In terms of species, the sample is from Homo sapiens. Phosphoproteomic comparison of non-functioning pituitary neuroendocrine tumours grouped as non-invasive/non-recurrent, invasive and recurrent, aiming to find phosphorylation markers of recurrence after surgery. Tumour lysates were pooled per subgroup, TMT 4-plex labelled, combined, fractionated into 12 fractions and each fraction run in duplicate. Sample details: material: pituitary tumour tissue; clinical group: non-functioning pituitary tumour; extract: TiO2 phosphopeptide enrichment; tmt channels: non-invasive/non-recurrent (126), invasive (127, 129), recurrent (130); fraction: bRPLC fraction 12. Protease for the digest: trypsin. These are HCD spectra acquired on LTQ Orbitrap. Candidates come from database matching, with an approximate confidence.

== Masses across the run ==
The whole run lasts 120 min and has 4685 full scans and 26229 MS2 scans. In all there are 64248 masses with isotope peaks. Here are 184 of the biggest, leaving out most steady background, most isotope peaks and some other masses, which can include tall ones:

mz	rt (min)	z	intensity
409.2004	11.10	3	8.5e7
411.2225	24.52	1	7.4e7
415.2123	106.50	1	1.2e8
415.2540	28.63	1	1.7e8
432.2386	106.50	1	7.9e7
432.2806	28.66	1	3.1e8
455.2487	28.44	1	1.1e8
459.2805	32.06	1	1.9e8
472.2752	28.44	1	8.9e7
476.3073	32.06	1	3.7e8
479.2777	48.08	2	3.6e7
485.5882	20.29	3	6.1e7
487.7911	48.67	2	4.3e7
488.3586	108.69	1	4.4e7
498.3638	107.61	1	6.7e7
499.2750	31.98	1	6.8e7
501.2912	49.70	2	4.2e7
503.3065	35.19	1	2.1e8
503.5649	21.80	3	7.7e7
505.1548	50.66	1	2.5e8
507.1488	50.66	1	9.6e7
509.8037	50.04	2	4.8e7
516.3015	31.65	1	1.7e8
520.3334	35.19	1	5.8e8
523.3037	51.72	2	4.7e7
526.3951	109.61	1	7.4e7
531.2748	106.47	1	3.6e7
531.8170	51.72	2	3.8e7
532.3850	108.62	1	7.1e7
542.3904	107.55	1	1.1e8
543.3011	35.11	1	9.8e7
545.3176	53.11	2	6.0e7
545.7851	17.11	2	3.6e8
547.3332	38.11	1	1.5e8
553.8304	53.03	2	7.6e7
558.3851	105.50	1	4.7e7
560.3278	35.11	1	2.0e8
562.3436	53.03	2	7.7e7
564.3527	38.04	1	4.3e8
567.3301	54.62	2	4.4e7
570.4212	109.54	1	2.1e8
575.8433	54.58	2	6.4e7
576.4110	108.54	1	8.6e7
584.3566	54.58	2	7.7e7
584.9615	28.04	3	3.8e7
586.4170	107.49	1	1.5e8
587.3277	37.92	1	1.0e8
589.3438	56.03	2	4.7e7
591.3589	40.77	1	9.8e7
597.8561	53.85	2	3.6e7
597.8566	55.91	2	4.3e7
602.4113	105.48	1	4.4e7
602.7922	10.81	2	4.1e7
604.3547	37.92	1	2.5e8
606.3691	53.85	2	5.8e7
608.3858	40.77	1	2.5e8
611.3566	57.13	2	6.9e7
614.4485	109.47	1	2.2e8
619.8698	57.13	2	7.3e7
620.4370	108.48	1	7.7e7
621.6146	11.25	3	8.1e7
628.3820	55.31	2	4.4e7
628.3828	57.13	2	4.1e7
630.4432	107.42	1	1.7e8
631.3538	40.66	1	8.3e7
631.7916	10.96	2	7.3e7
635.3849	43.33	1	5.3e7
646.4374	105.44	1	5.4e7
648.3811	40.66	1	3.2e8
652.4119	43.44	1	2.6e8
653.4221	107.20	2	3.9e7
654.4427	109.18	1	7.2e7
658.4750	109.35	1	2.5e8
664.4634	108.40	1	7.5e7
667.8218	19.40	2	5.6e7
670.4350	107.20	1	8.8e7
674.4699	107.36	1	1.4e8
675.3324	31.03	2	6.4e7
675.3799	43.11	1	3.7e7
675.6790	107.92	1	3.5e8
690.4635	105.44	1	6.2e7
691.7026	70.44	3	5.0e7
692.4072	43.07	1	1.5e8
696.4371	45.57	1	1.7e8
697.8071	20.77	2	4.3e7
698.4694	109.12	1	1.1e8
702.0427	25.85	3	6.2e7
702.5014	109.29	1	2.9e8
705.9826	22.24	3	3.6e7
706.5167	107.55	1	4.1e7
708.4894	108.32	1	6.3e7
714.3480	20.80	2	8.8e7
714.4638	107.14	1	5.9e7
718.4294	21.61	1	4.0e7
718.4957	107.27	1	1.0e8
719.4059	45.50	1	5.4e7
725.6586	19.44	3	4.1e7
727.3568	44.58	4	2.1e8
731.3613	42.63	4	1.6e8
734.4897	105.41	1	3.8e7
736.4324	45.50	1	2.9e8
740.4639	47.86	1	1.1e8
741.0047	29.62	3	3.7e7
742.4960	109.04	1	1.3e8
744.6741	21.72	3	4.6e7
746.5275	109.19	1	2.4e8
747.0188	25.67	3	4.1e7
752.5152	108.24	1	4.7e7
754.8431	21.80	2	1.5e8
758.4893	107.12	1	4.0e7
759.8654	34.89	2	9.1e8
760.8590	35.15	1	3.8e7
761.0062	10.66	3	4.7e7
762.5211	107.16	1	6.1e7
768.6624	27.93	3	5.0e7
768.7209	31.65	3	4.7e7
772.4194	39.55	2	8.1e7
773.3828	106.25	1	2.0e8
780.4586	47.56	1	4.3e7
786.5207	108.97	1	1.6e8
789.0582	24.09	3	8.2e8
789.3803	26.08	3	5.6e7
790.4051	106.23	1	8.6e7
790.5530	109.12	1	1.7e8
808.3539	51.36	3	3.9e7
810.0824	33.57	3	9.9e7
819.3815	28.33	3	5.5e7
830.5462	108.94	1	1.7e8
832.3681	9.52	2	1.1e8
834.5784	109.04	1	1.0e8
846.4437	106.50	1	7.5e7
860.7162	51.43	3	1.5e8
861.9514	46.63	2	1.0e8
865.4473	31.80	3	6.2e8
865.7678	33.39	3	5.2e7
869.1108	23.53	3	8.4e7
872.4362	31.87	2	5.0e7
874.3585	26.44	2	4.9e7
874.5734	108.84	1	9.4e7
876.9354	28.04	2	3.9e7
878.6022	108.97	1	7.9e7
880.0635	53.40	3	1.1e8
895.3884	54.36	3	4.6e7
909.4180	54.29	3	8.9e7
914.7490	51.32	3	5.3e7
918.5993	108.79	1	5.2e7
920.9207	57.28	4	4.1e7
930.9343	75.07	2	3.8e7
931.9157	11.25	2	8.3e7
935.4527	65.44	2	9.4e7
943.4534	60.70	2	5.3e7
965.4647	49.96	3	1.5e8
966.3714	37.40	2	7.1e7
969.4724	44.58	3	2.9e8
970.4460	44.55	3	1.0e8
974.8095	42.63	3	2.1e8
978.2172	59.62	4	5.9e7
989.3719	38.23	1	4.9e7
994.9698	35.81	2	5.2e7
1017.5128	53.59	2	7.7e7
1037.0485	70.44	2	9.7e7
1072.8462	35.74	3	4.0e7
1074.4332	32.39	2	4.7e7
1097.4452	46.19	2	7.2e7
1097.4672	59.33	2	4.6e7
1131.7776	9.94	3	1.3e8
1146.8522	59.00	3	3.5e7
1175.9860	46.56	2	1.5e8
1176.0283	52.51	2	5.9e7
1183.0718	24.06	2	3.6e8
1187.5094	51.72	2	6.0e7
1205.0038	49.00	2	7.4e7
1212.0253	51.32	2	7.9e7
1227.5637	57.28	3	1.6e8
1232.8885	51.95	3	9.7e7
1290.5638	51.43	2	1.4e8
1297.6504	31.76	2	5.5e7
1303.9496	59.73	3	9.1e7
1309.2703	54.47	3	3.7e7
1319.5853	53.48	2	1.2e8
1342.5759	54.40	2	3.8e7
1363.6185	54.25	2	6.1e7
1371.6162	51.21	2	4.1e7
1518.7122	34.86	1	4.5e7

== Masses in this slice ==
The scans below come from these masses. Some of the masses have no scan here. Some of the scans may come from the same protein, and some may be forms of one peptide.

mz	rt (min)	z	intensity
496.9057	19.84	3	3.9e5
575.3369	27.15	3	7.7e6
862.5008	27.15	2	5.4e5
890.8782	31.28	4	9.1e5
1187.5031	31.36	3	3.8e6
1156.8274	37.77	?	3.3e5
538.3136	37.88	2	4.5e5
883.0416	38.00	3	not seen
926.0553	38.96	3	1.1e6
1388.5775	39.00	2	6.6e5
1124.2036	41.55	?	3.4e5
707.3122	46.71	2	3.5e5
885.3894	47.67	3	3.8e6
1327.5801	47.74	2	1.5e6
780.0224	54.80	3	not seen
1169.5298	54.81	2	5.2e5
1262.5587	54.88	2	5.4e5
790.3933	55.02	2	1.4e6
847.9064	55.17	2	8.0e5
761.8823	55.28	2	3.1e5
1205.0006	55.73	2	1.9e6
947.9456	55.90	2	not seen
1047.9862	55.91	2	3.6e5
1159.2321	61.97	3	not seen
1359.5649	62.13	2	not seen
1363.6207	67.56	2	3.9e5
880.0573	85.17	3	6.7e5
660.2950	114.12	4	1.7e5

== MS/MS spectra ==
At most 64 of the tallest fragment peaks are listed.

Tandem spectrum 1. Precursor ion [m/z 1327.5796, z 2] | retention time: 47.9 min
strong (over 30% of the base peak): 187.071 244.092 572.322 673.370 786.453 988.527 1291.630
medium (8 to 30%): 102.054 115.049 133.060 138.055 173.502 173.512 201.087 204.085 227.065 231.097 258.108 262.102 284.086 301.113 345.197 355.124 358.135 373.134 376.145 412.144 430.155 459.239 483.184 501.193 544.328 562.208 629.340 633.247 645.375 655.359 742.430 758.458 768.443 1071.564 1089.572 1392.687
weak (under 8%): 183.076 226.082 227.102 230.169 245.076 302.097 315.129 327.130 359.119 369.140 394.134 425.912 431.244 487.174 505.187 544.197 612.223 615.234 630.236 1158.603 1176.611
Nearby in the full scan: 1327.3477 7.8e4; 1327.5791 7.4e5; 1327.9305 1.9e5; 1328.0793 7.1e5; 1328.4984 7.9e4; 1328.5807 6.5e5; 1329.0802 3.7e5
Match: [TMT6plex]-DNLTLW[Oxidation]TSDTQGDEAEAGEGGEN, probability 0.90
Protein: 14-3-3 protein zeta/delta (YWHAZ, P63104)
Peak labels: Imm-E (102.054); y1-H2O (115.049); y1 (133.060); EA-H2O internal (183.076); GE internal (187.071); EA internal (201.087); cleaved tag (230.169); y2-H2O (244.092); y2-NH3 (245.076); EAG internal (258.108); y2 (262.102); y3-H2O (301.113); y3-NH3 (302.097); AGEG internal (315.129); b1 (345.197); y4-H2O (358.135); y4-NH3 (359.119); GDEA internal (373.134); y4 (376.145); QGDE internal (430.155); a2 (431.244); b2 (459.239); y5-H2O (487.174); y5 (505.187); y6-H2O (544.197); a3 (544.328); y6 (562.208); b3 (572.322); y7-H2O (615.234); y7 (633.247); a4 (645.375); b4-H2O (655.359); b4 (673.370); a5 (758.458); b5-H2O (768.443); b5 (786.453); b6 (988.527); b7-H2O (1071.564); b7 (1089.572); b8-H2O (1158.603); b8 (1176.611); b9 (1291.630); b10 (1392.687)

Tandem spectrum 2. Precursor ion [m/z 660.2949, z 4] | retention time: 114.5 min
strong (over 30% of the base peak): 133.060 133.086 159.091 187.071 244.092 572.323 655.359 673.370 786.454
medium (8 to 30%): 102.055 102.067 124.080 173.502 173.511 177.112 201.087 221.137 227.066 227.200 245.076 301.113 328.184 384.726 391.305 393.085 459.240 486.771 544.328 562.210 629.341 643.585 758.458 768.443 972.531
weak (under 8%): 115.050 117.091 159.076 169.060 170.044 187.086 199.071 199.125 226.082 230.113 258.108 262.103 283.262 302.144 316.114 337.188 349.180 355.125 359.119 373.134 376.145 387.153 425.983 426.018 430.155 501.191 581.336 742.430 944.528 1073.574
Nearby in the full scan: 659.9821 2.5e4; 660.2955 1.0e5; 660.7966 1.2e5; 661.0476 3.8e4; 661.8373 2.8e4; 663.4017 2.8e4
Relative to scan 1, this peptide measures about 15.99 Da lighter. Shared peaks include scan 1's b2, b3, b4, b5, y1, y2, y4 and y6. Shifted by that mass: that scan's b6 to 972.531, b7 to 1073.574.
Match: [TMT6plex]-DNLTLWTSDTQGDEAEAGEGGEN, probability 0.90
Protein: 14-3-3 protein zeta/delta (YWHAZ, P63104)
Peak labels: Imm-E (102.055); y1-H2O (115.050); y1 (133.060); GE-CO internal (159.076); Imm-W (159.091); GE-H2O internal (169.060); GE internal (187.071); EA internal (201.087); TQ internal (230.113); y2-H2O (244.092); y2-NH3 (245.076); EAG internal (258.108); y2 (262.103); y3-H2O (301.113); DEA internal (316.114); y4-NH3 (359.119); GDEA internal (373.134); y4 (376.145); EAGE internal (387.153); QGDE internal (430.155); b2 (459.240); a3 (544.328); y6 (562.210); b3 (572.323); b4-H2O (655.359); b4 (673.370); a5 (758.458); b5-H2O (768.443); b5 (786.454); b6 (972.531); b7 (1073.574)

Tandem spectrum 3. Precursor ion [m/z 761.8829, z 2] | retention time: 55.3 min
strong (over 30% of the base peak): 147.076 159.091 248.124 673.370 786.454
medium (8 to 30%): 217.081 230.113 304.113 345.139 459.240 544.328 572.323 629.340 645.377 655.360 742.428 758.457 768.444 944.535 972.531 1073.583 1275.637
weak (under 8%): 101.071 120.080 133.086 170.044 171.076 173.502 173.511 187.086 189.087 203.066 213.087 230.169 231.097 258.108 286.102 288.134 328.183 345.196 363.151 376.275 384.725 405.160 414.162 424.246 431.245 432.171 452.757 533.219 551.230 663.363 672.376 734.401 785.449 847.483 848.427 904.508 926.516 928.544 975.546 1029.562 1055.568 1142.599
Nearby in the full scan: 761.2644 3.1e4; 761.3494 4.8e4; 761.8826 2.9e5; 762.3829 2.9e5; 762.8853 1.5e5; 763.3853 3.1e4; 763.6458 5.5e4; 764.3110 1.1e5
Relative to scan 2, this peptide measures about 1115.40 Da lighter. Shared peaks include that scan's b2, b3, b4, b5, b6 and b7.
Match: [TMT6plex]-DNLTLWTSDTQ, probability 0.99
Protein: 14-3-3 protein zeta/delta (YWHAZ, P63104)
Peak labels: Imm-Q (101.071); y1 (147.076); Imm-W (159.091); TS-H2O internal (171.076); TS internal (189.087); SD internal (203.066); DT internal (217.081); y2-H2O (230.113); cleaved tag (230.169); y2-NH3 (231.097); y2 (248.124); TSD-H2O internal (286.102); WT internal (288.134); TSD internal (304.113); y3-H2O (345.139); b1 (345.196); y3 (363.151); TSDT internal (405.160); a2 (431.245); y4-H2O (432.171); b2 (459.240); y5-H2O (533.219); a3 (544.328); y5 (551.230); b3 (572.323); a4 (645.377); b4-H2O (655.360); b4 (673.370); a5 (758.457); b5-H2O (768.444); b5 (786.454); a6 (944.535); b6 (972.531); b7-H2O (1055.568); b7 (1073.583); b8-H2O (1142.599); b9 (1275.637)

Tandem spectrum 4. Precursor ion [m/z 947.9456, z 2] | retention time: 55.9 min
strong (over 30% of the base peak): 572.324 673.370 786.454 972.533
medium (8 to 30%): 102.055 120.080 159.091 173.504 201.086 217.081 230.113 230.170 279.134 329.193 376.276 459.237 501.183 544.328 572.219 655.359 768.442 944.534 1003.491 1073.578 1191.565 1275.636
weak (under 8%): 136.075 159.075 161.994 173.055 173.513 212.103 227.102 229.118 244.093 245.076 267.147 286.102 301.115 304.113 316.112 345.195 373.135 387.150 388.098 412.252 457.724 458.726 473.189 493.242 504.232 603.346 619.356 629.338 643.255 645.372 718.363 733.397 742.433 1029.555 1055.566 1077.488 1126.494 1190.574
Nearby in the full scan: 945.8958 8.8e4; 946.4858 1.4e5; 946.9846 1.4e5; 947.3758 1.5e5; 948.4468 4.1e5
Relative to scan 3, this peptide measures about 372.13 Da heavier. The peaks in common include scan 3's b1, b2, b3, b4, b5, b6, b7 and b9.
Match: [TMT6plex]-DNLTLWTSDTQGDEA, probability 0.99
Protein: 14-3-3 protein zeta/delta (YWHAZ, P63104)
Peak labels: Imm-E (102.055); Imm-W (159.091); GD internal (173.055); y2-H2O (201.086); TQ-H2O internal (212.103); DT internal (217.081); TQ internal (230.113); cleaved tag (230.170); DE internal (245.076); TSD-H2O internal (286.102); QGD internal (301.115); TSD internal (304.113); y3-H2O (316.112); b1 (345.195); y4-H2O (373.135); b2 (459.237); a3 (544.328); b3 (572.324); a4 (645.372); b4-H2O (655.359); b4 (673.370); b5-H2O (768.442); b5 (786.454); a6 (944.534); b6 (972.533); b7-H2O (1055.566); b7 (1073.578); b9 (1275.636)

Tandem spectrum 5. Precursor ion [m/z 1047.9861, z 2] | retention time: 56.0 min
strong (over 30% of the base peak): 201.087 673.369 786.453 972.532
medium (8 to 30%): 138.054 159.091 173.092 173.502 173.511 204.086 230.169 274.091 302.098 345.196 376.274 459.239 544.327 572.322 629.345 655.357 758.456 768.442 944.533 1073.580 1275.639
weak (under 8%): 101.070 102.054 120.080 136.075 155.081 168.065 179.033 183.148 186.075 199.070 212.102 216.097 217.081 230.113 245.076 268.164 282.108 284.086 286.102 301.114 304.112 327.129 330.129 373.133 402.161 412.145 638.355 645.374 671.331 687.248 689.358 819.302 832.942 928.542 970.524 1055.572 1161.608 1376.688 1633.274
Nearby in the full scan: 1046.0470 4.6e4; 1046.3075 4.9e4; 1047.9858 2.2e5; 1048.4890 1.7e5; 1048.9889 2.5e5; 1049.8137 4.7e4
Against scan 4, this peptide measures about 200.08 Da heavier. Recurring here: scan 4's b1, b2, b3, b4, b5, b6, b7 and b9.
Match: [TMT6plex]-DNLTLWTSDTQGDEAEA, probability 0.99
Protein: 14-3-3 protein zeta/delta (YWHAZ, P63104)
Peak labels: Imm-Q (101.070); Imm-E (102.054); Imm-W (159.091); DT-H2O internal (199.070); y2-H2O (201.087); TQ-H2O internal (212.102); DT internal (217.081); TQ internal (230.113); cleaved tag (230.169); DE internal (245.076); GDE-H2O internal (284.086); TSD-H2O internal (286.102); QGD internal (301.114); GDE internal (302.098); TSD internal (304.112); EAE internal (330.129); b1 (345.196); GDEA internal (373.133); DTQG internal (402.161); b2 (459.239); a3 (544.327); b3 (572.322); a4 (645.374); b4-H2O (655.357); b4 (673.369); a5 (758.456); b5-H2O (768.442); b5 (786.453); a6 (944.533); b6 (972.532); b7-H2O (1055.572); b7 (1073.580); b9 (1275.639); b10 (1376.688)

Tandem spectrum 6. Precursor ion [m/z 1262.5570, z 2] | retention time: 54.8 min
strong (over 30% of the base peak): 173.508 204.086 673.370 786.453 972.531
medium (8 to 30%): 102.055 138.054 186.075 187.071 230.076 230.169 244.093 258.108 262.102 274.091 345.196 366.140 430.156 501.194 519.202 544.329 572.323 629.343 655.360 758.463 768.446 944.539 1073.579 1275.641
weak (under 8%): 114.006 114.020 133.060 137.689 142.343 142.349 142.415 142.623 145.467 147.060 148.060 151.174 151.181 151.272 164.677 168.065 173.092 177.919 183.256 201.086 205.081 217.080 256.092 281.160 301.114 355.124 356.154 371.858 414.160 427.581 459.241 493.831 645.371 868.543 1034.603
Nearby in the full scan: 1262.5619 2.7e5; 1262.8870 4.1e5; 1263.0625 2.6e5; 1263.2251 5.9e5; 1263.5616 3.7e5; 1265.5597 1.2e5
Compared with scan 2, the neutral mass is about 114.05 Da lighter. Shared peaks include scan 2's b2, b3, b4, b5, b6 and b7.
Match: [TMT6plex]-DNLTLWTSDTQGDEAEAGEGGE, probability 0.99
Protein: 14-3-3 protein zeta/delta (YWHAZ, P63104)
Peak labels: Imm-E (102.055); y1 (148.060); EA-CO internal (173.092); y2-H2O (187.071); EA internal (201.086); y2 (205.081); DT internal (217.080); cleaved tag (230.169); y3-H2O (244.093); EAG internal (258.108); y3 (262.102); QGD internal (301.114); b1 (345.196); y5-H2O (430.156); b2 (459.241); y6-H2O (501.194); y6 (519.202); a3 (544.329); b3 (572.323); a4 (645.371); b4-H2O (655.360); b4 (673.370); a5 (758.463); b5-H2O (768.446); b5 (786.453); a6 (944.539); b6 (972.531); b7 (1073.579); b9 (1275.641)

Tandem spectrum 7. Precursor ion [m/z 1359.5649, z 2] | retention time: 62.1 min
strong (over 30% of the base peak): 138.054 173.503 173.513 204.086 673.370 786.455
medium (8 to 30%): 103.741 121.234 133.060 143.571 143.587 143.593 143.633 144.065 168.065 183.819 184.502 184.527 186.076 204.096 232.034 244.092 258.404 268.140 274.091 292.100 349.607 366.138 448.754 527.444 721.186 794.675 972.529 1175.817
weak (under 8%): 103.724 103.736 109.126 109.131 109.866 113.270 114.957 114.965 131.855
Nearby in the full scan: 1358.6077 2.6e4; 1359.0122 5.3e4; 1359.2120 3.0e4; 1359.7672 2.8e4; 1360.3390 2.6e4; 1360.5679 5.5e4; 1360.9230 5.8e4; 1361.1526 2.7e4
Match: [TMT6plex]-DNLTLWTS[Phospho]DTQGDEAEAGEGGEN, probability 0.25; [TMT6plex]-DNLTLWT[Phospho]SDTQGDEAEAGEGGEN, probability 0.15; [TMT6plex]-DNLTLWTSDT[Phospho]QGDEAEAGEGGEN, probability 0.15
Same sequence; the site is what is uncertain.
Protein: 14-3-3 protein zeta/delta (YWHAZ, P63104), if the peptide is right
Peak labels for the leading candidate: y1 (133.060); y2-H2O (244.092); b4 (673.370); b5 (786.455); b6 (972.529)

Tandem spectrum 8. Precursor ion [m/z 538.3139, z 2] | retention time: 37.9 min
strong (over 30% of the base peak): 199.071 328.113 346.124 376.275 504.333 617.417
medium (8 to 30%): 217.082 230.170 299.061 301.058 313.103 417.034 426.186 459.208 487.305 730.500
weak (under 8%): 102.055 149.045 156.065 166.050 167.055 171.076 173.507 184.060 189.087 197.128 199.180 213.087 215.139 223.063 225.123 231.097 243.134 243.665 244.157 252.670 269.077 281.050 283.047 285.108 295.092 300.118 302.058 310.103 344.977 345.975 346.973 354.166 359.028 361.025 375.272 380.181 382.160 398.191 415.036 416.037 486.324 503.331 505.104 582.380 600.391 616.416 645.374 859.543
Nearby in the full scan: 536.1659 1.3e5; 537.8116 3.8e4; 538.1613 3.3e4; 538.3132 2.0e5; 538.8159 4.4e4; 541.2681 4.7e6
Match: TDELIQK[TMT6plex], probability 0.99
Protein: ATP-binding cassette sub-family C member 4 (ABCC4, O15439)
Peak labels: Imm-E (102.055); a2 (189.087); b2-H2O (199.071); EL-CO internal (215.139); b2 (217.082); EL-H2O internal (225.123); cleaved tag (230.170); EL internal (243.134); b3-H2O (328.113); b3 (346.124); y1 (376.275); b4 (459.208); y2-H2O (486.324); y2-NH3 (487.305); y2 (504.333); y3-NH3 (600.391); y3 (617.417); y4 (730.500); y5 (859.543)

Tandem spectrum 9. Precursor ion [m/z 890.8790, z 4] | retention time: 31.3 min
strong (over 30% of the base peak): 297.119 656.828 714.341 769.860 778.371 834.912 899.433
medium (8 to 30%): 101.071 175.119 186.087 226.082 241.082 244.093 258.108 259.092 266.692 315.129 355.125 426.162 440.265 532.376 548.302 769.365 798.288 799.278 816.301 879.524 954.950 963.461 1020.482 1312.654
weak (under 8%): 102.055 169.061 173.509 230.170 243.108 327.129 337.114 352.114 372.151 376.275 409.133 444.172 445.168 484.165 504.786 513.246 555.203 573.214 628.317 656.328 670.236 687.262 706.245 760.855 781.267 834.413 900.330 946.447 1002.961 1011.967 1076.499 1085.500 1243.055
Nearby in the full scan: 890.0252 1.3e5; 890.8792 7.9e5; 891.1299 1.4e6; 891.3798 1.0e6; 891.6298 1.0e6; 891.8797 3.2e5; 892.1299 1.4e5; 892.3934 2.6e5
Match: EGQEENETC[Carbamidomethyl]SGGNENQELQDGC[Carbamidomethyl]SEAFEK[TMT6plex]R, probability 0.99
Protein: Elongation factor-like GTPase 1 (EFL1, Q7Z2Z2)
Peak labels: Imm-Q (101.071); a1 (102.055); b2-H2O (169.061); y1 (175.119); GQ internal (186.087); EN-H2O internal (226.082); cleaved tag (230.170); EE-H2O internal (241.082); NQ internal (243.108); EN internal (244.093); QE internal (258.108); EE internal (259.092); y2 2+ (266.692); b3-H2O (297.119); b3 (315.129); ENQ internal (372.151); b4-H2O (426.162); y5 2+ (440.265); b4 (444.172); y6 2+ (504.786); y2 (532.376); y7 2+ (548.302); b5-H2O (555.203); b5 (573.214); y8 2+ (628.317); y9 2+ (656.828); b6-NH3 (670.236); b6 (687.262); y10 2+ (714.341); y11-H2O 2+ (769.365); y11-NH3 2+ (769.860); y11 2+ (778.371); b7-H2O (798.288); b7-NH3 (799.278); b7 (816.301); y12 2+ (834.912); y5 (879.524); y13 2+ (899.433); y14-NH3 2+ (954.950); y14 2+ (963.461); y15-NH3 2+ (1011.967); y15 2+ (1020.482); y16-NH3 2+ (1076.499); y9 (1312.654)

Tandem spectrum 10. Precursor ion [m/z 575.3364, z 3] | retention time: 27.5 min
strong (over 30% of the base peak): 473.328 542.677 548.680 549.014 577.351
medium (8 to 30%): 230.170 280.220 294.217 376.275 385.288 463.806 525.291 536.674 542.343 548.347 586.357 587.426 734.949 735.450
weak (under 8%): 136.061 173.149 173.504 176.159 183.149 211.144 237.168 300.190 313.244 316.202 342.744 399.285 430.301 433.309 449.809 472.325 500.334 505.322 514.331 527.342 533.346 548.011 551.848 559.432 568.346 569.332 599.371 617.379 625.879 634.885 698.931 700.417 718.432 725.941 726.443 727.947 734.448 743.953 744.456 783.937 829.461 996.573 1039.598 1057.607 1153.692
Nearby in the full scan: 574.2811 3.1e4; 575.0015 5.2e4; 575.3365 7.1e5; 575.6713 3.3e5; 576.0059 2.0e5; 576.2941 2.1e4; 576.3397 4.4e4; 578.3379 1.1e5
Match: [TMT6plex]-K[TMT6plex]PIETGS[Phospho]PK[TMT6plex], probability 0.98
Protein: Serine/arginine-rich splicing factor 11 (SRSF11, Q05519)
Peak labels: PI-CO internal (183.149); PI internal (211.144); cleaved tag (230.170); y2 2+ (237.168); b1 2+ (294.217); y4-H3PO4 2+ (300.190); b2 2+ (342.744); y1 (376.275); b3 2+ (399.285); b4 2+ (463.806); y2 (473.328); b5-H2O 2+ (505.322); b5 2+ (514.331); y3-H3PO4 (542.343); precursor-H3PO4 3+ (542.677); a1 (559.432); precursor-H2O 3+ (569.332); b7-H3PO4 2+ (577.351); b1 (587.426); y4-H3PO4 (599.371); b8-H3PO4 2+ (625.879); y5-H3PO4 (700.417); y6-H3PO4 (829.461); y8-H3PO4 (1039.598); b7-H3PO4 (1153.692)

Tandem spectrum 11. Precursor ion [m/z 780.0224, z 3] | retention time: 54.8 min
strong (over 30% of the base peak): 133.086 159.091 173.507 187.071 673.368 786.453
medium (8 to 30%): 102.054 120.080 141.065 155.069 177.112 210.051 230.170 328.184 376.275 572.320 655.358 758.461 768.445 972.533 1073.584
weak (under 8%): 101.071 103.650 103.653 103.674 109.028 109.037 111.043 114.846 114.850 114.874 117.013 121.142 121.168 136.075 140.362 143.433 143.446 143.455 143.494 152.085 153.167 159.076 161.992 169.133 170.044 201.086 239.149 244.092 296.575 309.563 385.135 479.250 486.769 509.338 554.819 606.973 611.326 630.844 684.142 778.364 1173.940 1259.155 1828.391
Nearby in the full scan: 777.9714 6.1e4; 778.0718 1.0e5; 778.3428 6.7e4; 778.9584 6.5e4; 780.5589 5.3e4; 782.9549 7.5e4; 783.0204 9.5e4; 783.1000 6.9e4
Relative to scan 6, this peptide measures about 186.05 Da lighter. The peaks in common include scan 6's b3, b4, b5, b6 and b7.
Match: [TMT6plex]-DNLTLWTSDTQGDEAEAGEG, probability 0.90
Protein: 14-3-3 protein zeta/delta (YWHAZ, P63104)
Peak labels: Imm-Q (101.071); Imm-E (102.054); Imm-W (159.091); y2-H2O (187.071); EA internal (201.086); cleaved tag (230.170); y3-H2O (244.092); b3 (572.320); b4-H2O (655.358); b4 (673.368); a5 (758.461); b5-H2O (768.445); b5 (786.453); b6 (972.533); b7 (1073.584)

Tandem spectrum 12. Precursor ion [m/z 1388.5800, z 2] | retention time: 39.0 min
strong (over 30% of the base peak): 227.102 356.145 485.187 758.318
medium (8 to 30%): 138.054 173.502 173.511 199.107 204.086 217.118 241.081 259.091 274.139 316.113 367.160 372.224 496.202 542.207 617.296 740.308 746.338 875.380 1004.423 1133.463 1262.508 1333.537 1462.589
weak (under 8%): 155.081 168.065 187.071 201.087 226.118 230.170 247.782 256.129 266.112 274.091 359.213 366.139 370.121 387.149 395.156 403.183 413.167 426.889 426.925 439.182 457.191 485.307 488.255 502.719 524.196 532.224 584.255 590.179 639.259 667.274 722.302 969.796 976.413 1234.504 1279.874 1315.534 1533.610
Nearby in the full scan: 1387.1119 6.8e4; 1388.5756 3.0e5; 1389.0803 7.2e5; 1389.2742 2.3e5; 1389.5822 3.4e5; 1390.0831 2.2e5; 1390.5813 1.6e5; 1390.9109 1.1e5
Match: [TMT6plex]-EEEEEEEEEEASTEYGHQAHR, probability 0.75
Protein: Sarcoplasmic reticulum histidine-rich calcium-binding protein (HRC, P23327), if the peptide is right
Peak labels: cleaved tag (230.170); b1 (359.213); b2 (488.255); b3 (617.296); b4 (746.338); b5 (875.380); b6 (1004.423); b7 (1133.463); b8 (1262.508)

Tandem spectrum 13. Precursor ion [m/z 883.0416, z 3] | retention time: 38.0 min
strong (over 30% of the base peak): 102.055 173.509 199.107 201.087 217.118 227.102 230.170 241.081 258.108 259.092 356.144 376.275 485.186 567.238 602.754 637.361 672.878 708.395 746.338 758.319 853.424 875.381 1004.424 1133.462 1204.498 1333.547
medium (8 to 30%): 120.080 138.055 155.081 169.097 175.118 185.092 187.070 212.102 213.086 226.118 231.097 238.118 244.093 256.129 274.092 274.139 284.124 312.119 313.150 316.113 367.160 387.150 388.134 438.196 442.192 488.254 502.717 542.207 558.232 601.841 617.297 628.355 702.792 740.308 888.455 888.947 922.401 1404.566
Match: [TMT6plex]-EEEEEEEEEASTEYGHQAHR, probability 0.85
Protein: Sarcoplasmic reticulum histidine-rich calcium-binding protein (HRC, P23327)
Peak labels: Imm-E (102.055); y1 (175.118); cleaved tag (230.170); b2 (488.254); b3 (617.297); b4 (746.338); b5 (875.381); b6 (1004.424); b7 (1133.462)

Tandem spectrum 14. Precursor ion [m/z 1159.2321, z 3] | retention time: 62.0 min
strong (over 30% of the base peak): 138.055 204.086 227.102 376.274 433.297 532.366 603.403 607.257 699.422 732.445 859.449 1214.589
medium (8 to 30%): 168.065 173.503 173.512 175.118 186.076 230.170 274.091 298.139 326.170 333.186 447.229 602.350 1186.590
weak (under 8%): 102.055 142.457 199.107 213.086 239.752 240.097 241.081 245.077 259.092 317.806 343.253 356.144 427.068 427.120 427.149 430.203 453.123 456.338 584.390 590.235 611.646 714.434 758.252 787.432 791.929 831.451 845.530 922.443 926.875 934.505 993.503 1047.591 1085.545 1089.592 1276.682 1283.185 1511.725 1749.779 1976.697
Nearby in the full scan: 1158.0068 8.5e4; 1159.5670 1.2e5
Match: [TMT6plex]-ILQDC[Carbamidomethyl]PEEPEAINDEEQFDEIEAVGK[TMT6plex], probability 0.99
Protein: SEC14 domain and spectrin repeat-containing protein 1 (SESTD1, Q86VW0)
Peak labels: Imm-E (102.055); PE-CO internal (199.107); PE internal (227.102); cleaved tag (230.170); EE-H2O internal (241.081); DE internal (245.077); EE internal (259.092); PEA internal (298.139); b1 (343.253); PEE internal (356.144); y1 (376.274); y2 (433.297); b2 (456.338); y3 (532.366); b3 (584.390); y4 (603.403); b4 (699.422); y5-H2O (714.434); y5 (732.445); y6 (845.530); b5 (859.449); b7 (1085.545); y8 (1089.592); a8 (1186.590); b8 (1214.589); b11 (1511.725)

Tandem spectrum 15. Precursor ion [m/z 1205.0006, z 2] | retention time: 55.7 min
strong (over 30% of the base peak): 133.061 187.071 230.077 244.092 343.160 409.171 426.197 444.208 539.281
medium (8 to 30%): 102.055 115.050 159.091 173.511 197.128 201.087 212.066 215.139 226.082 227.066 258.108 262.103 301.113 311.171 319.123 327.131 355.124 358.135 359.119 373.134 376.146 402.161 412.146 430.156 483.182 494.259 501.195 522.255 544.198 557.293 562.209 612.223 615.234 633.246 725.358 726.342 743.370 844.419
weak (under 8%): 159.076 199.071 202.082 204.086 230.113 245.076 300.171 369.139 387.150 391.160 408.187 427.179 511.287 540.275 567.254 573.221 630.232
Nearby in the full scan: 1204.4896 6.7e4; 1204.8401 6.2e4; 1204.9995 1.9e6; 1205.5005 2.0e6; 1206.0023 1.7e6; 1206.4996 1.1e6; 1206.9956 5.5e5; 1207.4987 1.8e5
Relative to scan 2, this peptide measures about 229.16 Da lighter. Recurring here: scan 2's y1, y2, y4 and y6. Shifted by that mass: that scan's b2 to 230.077, b3 to 343.160, b4 to 444.208, b5 to 557.293, b6 to 743.370.
Match: DNLTLWTSDTQGDEAEAGEGGEN, probability 0.99
Protein: 14-3-3 protein zeta/delta (YWHAZ, P63104)
Peak labels: Imm-E (102.055); y1-H2O (115.050); y1 (133.061); GE-CO internal (159.076); Imm-W (159.091); GE internal (187.071); LT-H2O internal (197.128); EA internal (201.087); a2 (202.082); b2-H2O (212.066); LT internal (215.139); b2 (230.077); TQ internal (230.113); y2-H2O (244.092); y2-NH3 (245.076); EAG internal (258.108); y2 (262.103); LW internal (300.171); y3-H2O (301.113); y3 (319.123); b3 (343.160); y4-H2O (358.135); y4-NH3 (359.119); GDEA internal (373.134); y4 (376.146); EAGE internal (387.150); DTQG internal (402.161); b4-H2O (426.197); b4-NH3 (427.179); QGDE internal (430.156); b4 (444.208); b5-H2O (539.281); y6-H2O (544.198); b5 (557.293); y6 (562.209); y7-H2O (615.234); y7 (633.246); b6-H2O (725.358); b6-NH3 (726.342); b6 (743.370); b7 (844.419)

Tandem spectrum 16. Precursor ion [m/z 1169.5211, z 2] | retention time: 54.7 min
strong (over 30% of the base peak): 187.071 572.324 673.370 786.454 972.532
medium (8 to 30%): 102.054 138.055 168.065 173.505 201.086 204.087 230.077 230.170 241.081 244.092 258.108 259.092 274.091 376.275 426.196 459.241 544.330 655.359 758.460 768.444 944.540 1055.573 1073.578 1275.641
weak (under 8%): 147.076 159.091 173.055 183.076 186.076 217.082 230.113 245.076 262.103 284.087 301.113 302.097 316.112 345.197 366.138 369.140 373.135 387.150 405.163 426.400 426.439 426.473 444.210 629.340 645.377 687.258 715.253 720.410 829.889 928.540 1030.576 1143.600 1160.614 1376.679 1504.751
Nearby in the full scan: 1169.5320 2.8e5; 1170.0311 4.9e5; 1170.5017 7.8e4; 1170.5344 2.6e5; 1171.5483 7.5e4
Same neutral mass as scan 11, at another charge and at about the same time. The peaks in common include scan 11's b3, b4, b5, b6 and b7.
Match: [TMT6plex]-DNLTLWTSDTQGDEAEAGEG, probability 0.90
Protein: 14-3-3 protein zeta/delta (YWHAZ, P63104)
Peak labels: Imm-E (102.054); Imm-W (159.091); GD internal (173.055); EA-H2O internal (183.076); y2-H2O (187.071); EA internal (201.086); DT internal (217.082); TQ internal (230.113); cleaved tag (230.170); y3-H2O (244.092); DE internal (245.076); EAG internal (258.108); y3 (262.103); GDE-H2O internal (284.087); QGD internal (301.113); GDE internal (302.097); DEA internal (316.112); b1 (345.197); GDEA internal (373.135); EAGE internal (387.150); TSDT internal (405.163); b2 (459.241); a3 (544.330); b3 (572.324); a4 (645.377); b4-H2O (655.359); b4 (673.370); a5 (758.460); b5-H2O (768.444); b5 (786.454); a6 (944.540); b6 (972.532); b7-H2O (1055.573); b7 (1073.578); b8 (1160.614); b9 (1275.641); b10 (1376.679); b11 (1504.751)

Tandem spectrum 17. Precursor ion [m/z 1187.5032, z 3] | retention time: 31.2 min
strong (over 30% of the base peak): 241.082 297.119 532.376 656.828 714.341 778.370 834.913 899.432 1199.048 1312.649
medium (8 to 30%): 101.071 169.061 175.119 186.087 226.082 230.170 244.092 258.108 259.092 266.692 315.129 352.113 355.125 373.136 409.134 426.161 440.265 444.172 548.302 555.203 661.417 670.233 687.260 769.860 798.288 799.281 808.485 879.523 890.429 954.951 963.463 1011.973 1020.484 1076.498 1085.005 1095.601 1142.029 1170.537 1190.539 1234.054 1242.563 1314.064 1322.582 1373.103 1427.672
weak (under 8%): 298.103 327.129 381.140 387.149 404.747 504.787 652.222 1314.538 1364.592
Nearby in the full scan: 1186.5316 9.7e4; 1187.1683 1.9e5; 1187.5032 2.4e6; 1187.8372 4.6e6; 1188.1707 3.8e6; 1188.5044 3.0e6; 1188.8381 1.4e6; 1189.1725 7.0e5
Same neutral mass as scan 9, in a different charge state and at about the same time. Recurring here: scan 9's y9, y9 2+, y10 2+, y11 2+, y12 2+, y13 2+, y14 2+ and y15 2+.
Match: EGQEENETC[Carbamidomethyl]SGGNENQELQDGC[Carbamidomethyl]SEAFEK[TMT6plex]R, probability 0.99
Protein: Elongation factor-like GTPase 1 (EFL1, Q7Z2Z2)
Peak labels: Imm-Q (101.071); b2-H2O (169.061); y1 (175.119); GQ internal (186.087); EN-H2O internal (226.082); cleaved tag (230.170); EE-H2O internal (241.082); EN internal (244.092); QE internal (258.108); EE internal (259.092); y2 2+ (266.692); b3-H2O (297.119); b3-NH3 (298.103); b3 (315.129); EEN-H2O internal (355.125); EEN internal (373.136); QEE internal (387.149); y4 2+ (404.747); b4-H2O (426.161); y5 2+ (440.265); b4 (444.172); y6 2+ (504.787); y2 (532.376); y7 2+ (548.302); b5-H2O (555.203); y9 2+ (656.828); y3 (661.417); b6-NH3 (670.233); b6 (687.260); y10 2+ (714.341); y11-NH3 2+ (769.860); y11 2+ (778.370); b7-H2O (798.288); y4 (808.485); y12 2+ (834.913); y5 (879.523); y13-H2O 2+ (890.429); y13 2+ (899.432); y14-NH3 2+ (954.951); y14 2+ (963.463); y15-NH3 2+ (1011.973); y15 2+ (1020.484); y16-NH3 2+ (1076.498); y16 2+ (1085.005); y7 (1095.601); y17 2+ (1142.029); y18 2+ (1170.537); y19-NH3 2+ (1190.539); y19 2+ (1199.048); y20-NH3 2+ (1234.054); y20 2+ (1242.563); y9 (1312.649); y21-NH3 2+ (1314.064); y21 2+ (1322.582); y22-NH3 2+ (1364.592); y22 2+ (1373.103); y10 (1427.672)

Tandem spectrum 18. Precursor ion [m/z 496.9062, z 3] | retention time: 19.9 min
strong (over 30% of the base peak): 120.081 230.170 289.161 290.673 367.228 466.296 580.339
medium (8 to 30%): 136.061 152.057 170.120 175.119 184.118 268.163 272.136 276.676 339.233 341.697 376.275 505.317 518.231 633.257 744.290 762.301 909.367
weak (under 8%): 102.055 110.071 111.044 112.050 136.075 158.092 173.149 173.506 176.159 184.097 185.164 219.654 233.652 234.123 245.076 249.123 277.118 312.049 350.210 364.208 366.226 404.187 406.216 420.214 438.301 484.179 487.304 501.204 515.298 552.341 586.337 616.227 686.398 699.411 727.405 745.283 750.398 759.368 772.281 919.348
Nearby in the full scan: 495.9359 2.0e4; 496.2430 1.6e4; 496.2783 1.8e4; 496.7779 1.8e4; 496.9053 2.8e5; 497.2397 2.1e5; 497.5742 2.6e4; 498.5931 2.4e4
Match: [TMT6plex]-HVNFEDNDNR, probability 0.99
Protein: Carbonic anhydrase 1 (CA1, P00915)
Peak labels: Imm-E (102.055); Imm-H (110.071); Imm-F (120.081); y1-NH3 (158.092); y1 (175.119); b1 2+ (184.118); cleaved tag (230.170); b2 2+ (233.652); ED internal (245.076); FE-CO internal (249.123); y2-NH3 (272.136); FE internal (277.118); y2 (289.161); b3 2+ (290.673); a1 (339.233); b4 2+ (364.208); b1 (367.228); y3 (404.187); b5-NH3 2+ (420.214); a2 (438.301); b2 (466.296); y4-NH3 (501.204); y4 (518.231); a3 (552.341); b3 (580.339); y5-NH3 (616.227); y5 (633.257); a4 (699.411); b4 (727.405); y6-H2O (744.290); y6 (762.301); y7 (909.367)

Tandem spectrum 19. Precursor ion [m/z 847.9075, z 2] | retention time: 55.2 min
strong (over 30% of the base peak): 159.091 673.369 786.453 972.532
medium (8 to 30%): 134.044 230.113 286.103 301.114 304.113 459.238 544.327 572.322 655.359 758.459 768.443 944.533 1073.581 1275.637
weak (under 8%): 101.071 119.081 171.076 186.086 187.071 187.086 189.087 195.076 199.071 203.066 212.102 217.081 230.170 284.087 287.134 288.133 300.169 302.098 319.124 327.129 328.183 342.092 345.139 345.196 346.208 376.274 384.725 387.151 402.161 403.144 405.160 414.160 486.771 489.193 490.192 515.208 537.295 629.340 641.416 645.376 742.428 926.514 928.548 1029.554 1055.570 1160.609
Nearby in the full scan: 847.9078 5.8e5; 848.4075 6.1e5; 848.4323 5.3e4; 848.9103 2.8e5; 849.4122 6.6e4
Relative to scan 3, this peptide measures about 172.05 Da heavier. Recurring here: that scan's b1, b2, b3, b4, b5, b6, b7 and b9. Shifted by that mass: that scan's y1 to 319.124 (y3 here).
Match: [TMT6plex]-DNLTLWTSDTQGD, probability 0.99
Protein: 14-3-3 protein zeta/delta (YWHAZ, P63104)
Peak labels: Imm-Q (101.071); y1 (134.044); Imm-W (159.091); TS-H2O internal (171.076); QG internal (186.086); TS internal (189.087); DT-H2O internal (199.071); SD internal (203.066); TQ-H2O internal (212.102); DT internal (217.081); TQ internal (230.113); cleaved tag (230.170); TSD-H2O internal (286.103); TQG internal (287.134); WT internal (288.133); LW internal (300.169); y3-H2O (301.114); y3-NH3 (302.098); TSD internal (304.113); y3 (319.124); DTQ-H2O internal (327.129); DTQ internal (345.139); b1 (345.196); y4-H2O (402.161); y4-NH3 (403.144); TSDT internal (405.160); b2 (459.238); WTSD internal (490.192); a3 (544.327); b3 (572.322); a4 (645.376); b4-H2O (655.359); b4 (673.369); a5 (758.459); b5-H2O (768.443); b5 (786.453); a6 (944.533); b6 (972.532); b7-H2O (1055.570); b7 (1073.581); b8 (1160.609); b9 (1275.637)

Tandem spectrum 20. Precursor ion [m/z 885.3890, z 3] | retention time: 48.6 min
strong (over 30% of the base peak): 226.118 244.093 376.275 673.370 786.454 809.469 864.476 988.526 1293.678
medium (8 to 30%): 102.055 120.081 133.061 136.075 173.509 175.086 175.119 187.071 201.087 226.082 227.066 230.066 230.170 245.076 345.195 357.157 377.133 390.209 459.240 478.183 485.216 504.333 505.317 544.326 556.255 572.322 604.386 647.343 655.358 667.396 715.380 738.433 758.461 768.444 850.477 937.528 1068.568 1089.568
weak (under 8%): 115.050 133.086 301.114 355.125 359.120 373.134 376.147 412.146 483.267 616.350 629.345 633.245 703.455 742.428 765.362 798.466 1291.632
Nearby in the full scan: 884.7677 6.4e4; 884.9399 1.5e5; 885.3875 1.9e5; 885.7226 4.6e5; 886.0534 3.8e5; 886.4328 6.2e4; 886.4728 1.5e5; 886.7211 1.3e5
The same neutral mass as scan 1, in a different charge state. The peaks in common include that scan's b4, b5, b6, b7, b9, y1, y4 and y7.
Match: [TMT6plex]-DNLTLW[Oxidation]TSDTQGDEAEAGEGGEN, probability 0.90
Protein: 14-3-3 protein zeta/delta (YWHAZ, P63104)
Peak labels: Imm-E (102.055); y1-H2O (115.050); y1 (133.061); cleaved tag (230.170); y2-H2O (244.093); y2-NH3 (245.076); y3-H2O (301.114); b1 (345.195); y4-NH3 (359.120); GDEA internal (373.134); y4 (376.147); b2 (459.240); a3 (544.326); b3 (572.322); y7 (633.245); b4-H2O (655.358); b4 (673.370); a5 (758.461); b5-H2O (768.444); b5 (786.454); b6 (988.526); b7 (1089.568); b9 (1291.632)

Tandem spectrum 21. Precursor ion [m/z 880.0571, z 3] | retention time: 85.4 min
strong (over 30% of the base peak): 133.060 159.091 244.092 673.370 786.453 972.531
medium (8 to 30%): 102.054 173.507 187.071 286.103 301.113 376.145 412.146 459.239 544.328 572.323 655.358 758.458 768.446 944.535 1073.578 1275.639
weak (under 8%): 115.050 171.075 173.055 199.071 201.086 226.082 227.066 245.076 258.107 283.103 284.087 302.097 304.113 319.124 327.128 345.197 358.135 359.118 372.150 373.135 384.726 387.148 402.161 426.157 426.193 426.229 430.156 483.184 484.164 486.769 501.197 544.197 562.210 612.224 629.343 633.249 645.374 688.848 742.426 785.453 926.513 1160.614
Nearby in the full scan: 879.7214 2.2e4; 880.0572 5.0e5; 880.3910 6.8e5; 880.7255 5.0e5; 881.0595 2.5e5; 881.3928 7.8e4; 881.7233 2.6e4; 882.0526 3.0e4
Same neutral mass as scan 2, in a different charge state, but 29 min earlier. The peaks in common include that scan's b3, b4, b5, b6, b7, y1, y4 and y6.
Match: [TMT6plex]-DNLTLWTSDTQGDEAEAGEGGEN, probability 0.99
Protein: 14-3-3 protein zeta/delta (YWHAZ, P63104)
Peak labels: Imm-E (102.054); y1-H2O (115.050); y1 (133.060); Imm-W (159.091); GD internal (173.055); GE internal (187.071); EA internal (201.086); y2-H2O (244.092); y2-NH3 (245.076); EAG internal (258.107); TSD-H2O internal (286.103); y3-H2O (301.113); y3-NH3 (302.097); TSD internal (304.113); y3 (319.124); b1 (345.197); y4-H2O (358.135); y4-NH3 (359.118); GDEA internal (373.135); y4 (376.145); EAGE internal (387.148); DTQG internal (402.161); QGDE internal (430.156); b2 (459.239); y6-H2O (544.197); a3 (544.328); y6 (562.210); b3 (572.323); y7 (633.249); a4 (645.374); b4-H2O (655.358); b4 (673.370); a5 (758.458); b5-H2O (768.446); b5 (786.453); a6 (944.535); b6 (972.531); b7 (1073.578); b8 (1160.614); b9 (1275.639)

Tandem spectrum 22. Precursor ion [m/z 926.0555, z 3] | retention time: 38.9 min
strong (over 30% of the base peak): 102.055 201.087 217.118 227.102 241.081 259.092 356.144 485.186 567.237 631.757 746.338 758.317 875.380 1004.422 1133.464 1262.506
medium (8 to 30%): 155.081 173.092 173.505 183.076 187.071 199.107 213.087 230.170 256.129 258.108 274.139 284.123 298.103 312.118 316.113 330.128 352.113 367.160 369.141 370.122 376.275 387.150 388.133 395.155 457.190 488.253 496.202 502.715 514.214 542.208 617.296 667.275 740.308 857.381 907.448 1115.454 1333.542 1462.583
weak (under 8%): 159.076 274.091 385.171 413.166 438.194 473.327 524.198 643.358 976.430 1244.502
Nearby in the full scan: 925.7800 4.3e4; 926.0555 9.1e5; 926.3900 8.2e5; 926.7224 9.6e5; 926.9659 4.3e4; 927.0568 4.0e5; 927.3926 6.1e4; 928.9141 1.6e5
Compared with scan 13, this peptide measures about 129.04 Da heavier. Recurring here: scan 13's b2, b3, b4, b5, b6 and b7.
Match: [TMT6plex]-EEEEEEEEEEASTEYGHQAHR, probability 0.80
Protein: Sarcoplasmic reticulum histidine-rich calcium-binding protein (HRC, P23327), if the peptide is right
Peak labels: Imm-E (102.055); cleaved tag (230.170); EEA-H2O internal (312.118); EEA internal (330.128); EEE-H2O internal (370.122); EEE internal (388.133); b2 (488.253); b3 (617.296); b4 (746.338); b5 (875.380); a6 (976.430); b6 (1004.422); b7-H2O (1115.454); b7 (1133.464); b8-H2O (1244.502); b8 (1262.506)

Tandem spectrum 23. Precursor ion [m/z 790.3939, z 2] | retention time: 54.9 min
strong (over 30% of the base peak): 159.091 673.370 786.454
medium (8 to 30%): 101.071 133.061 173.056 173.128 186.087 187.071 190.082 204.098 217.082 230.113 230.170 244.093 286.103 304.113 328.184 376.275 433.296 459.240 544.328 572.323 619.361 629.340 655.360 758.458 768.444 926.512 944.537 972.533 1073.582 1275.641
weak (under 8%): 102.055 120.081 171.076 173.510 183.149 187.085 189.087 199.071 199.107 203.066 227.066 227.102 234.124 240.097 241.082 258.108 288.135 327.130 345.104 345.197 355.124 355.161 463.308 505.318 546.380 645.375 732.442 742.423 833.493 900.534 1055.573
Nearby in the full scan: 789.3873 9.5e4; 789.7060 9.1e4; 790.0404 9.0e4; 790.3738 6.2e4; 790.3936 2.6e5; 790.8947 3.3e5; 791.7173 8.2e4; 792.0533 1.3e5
Relative to scan 3, the neutral mass is about 57.02 Da heavier. Shared peaks include that scan's b1, b2, b3, b4, b5, b6, b7 and b9. Moved by the same mass: scan 3's y1 to 204.098 (y2 here).
Match: [TMT6plex]-DNLTLWTSDTQG, probability 0.99
Protein: 14-3-3 protein zeta/delta (YWHAZ, P63104)
Peak labels: Imm-Q (101.071); Imm-W (159.091); TS-H2O internal (171.076); y2-H2O (186.087); y2-NH3 (187.071); TS internal (189.087); DT-H2O internal (199.071); SD internal (203.066); y2 (204.098); DT internal (217.082); TQ internal (230.113); cleaved tag (230.170); TSD-H2O internal (286.103); WT internal (288.135); TSD internal (304.113); b1 (345.197); b2 (459.240); a3 (544.328); b3 (572.323); a4 (645.375); b4-H2O (655.360); b4 (673.370); a5 (758.458); b5-H2O (768.444); b5 (786.454); a6 (944.537); b6 (972.533); b7-H2O (1055.573); b7 (1073.582); b9 (1275.641)

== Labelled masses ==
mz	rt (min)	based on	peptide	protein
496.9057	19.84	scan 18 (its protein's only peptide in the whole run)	[TMT6plex]-HVNFEDNDNR	CA1 (rests on one peptide)
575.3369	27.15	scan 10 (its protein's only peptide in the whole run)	[TMT6plex]-K[TMT6plex]PIETGS[Phospho]PK[TMT6plex]	SRSF11 (rests on one peptide)
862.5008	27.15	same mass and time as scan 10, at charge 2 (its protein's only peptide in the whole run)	[TMT6plex]-K[TMT6plex]PIETGS[Phospho]PK[TMT6plex]	SRSF11 (rests on one peptide)
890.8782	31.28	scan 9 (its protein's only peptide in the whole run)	EGQEENETC[Carbamidomethyl]SGGNENQELQDGC[Carbamidomethyl]SEAFEK[TMT6plex]R	EFL1 (rests on one peptide)
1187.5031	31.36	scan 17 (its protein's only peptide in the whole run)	EGQEENETC[Carbamidomethyl]SGGNENQELQDGC[Carbamidomethyl]SEAFEK[TMT6plex]R	EFL1 (rests on one peptide)
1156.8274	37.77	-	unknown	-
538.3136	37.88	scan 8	TDELIQK[TMT6plex]	ABCC4
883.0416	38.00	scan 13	[TMT6plex]-EEEEEEEEEASTEYGHQAHR	HRC
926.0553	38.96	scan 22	[TMT6plex]-EEEEEEEEEEASTEYGHQAHR (uncertain)	HRC, if the peptide is right
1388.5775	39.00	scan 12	[TMT6plex]-EEEEEEEEEEASTEYGHQAHR (uncertain)	HRC, if the peptide is right
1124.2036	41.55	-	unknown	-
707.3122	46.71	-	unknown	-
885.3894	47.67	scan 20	[TMT6plex]-DNLTLW[Oxidation]TSDTQGDEAEAGEGGEN	YWHAZ
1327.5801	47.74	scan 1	[TMT6plex]-DNLTLW[Oxidation]TSDTQGDEAEAGEGGEN	YWHAZ
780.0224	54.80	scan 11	[TMT6plex]-DNLTLWTSDTQGDEAEAGEG	YWHAZ
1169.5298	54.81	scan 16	[TMT6plex]-DNLTLWTSDTQGDEAEAGEG	YWHAZ
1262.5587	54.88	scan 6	[TMT6plex]-DNLTLWTSDTQGDEAEAGEGGE	YWHAZ
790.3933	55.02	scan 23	[TMT6plex]-DNLTLWTSDTQG	YWHAZ
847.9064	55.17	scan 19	[TMT6plex]-DNLTLWTSDTQGD	YWHAZ
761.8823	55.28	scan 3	[TMT6plex]-DNLTLWTSDTQ	YWHAZ
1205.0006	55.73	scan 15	DNLTLWTSDTQGDEAEAGEGGEN	YWHAZ
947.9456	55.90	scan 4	[TMT6plex]-DNLTLWTSDTQGDEA	YWHAZ
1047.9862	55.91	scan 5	[TMT6plex]-DNLTLWTSDTQGDEAEA	YWHAZ
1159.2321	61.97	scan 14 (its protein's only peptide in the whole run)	[TMT6plex]-ILQDC[Carbamidomethyl]PEEPEAINDEEQFDEIEAVGK[TMT6plex]	SESTD1 (rests on one peptide)
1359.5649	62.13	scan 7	[TMT6plex]-DNLTLWTS[Phospho]DTQGDEAEAGEGGEN (only a guess)	YWHAZ, if the peptide is right
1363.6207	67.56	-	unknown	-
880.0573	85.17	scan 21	[TMT6plex]-DNLTLWTSDTQGDEAEAGEGGEN	YWHAZ
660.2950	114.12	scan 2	[TMT6plex]-DNLTLWTSDTQGDEAEAGEGGEN	YWHAZ

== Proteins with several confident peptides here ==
- Scans 1, 2, 3, 4, 5, 6, 11, 15, 16, 19, 20, 21 and 23: 8 peptides of 14-3-3 protein zeta/delta (YWHAZ, P63104). These scans cover residues 223-245 of its 245 residues. Scan 7 may belong here too.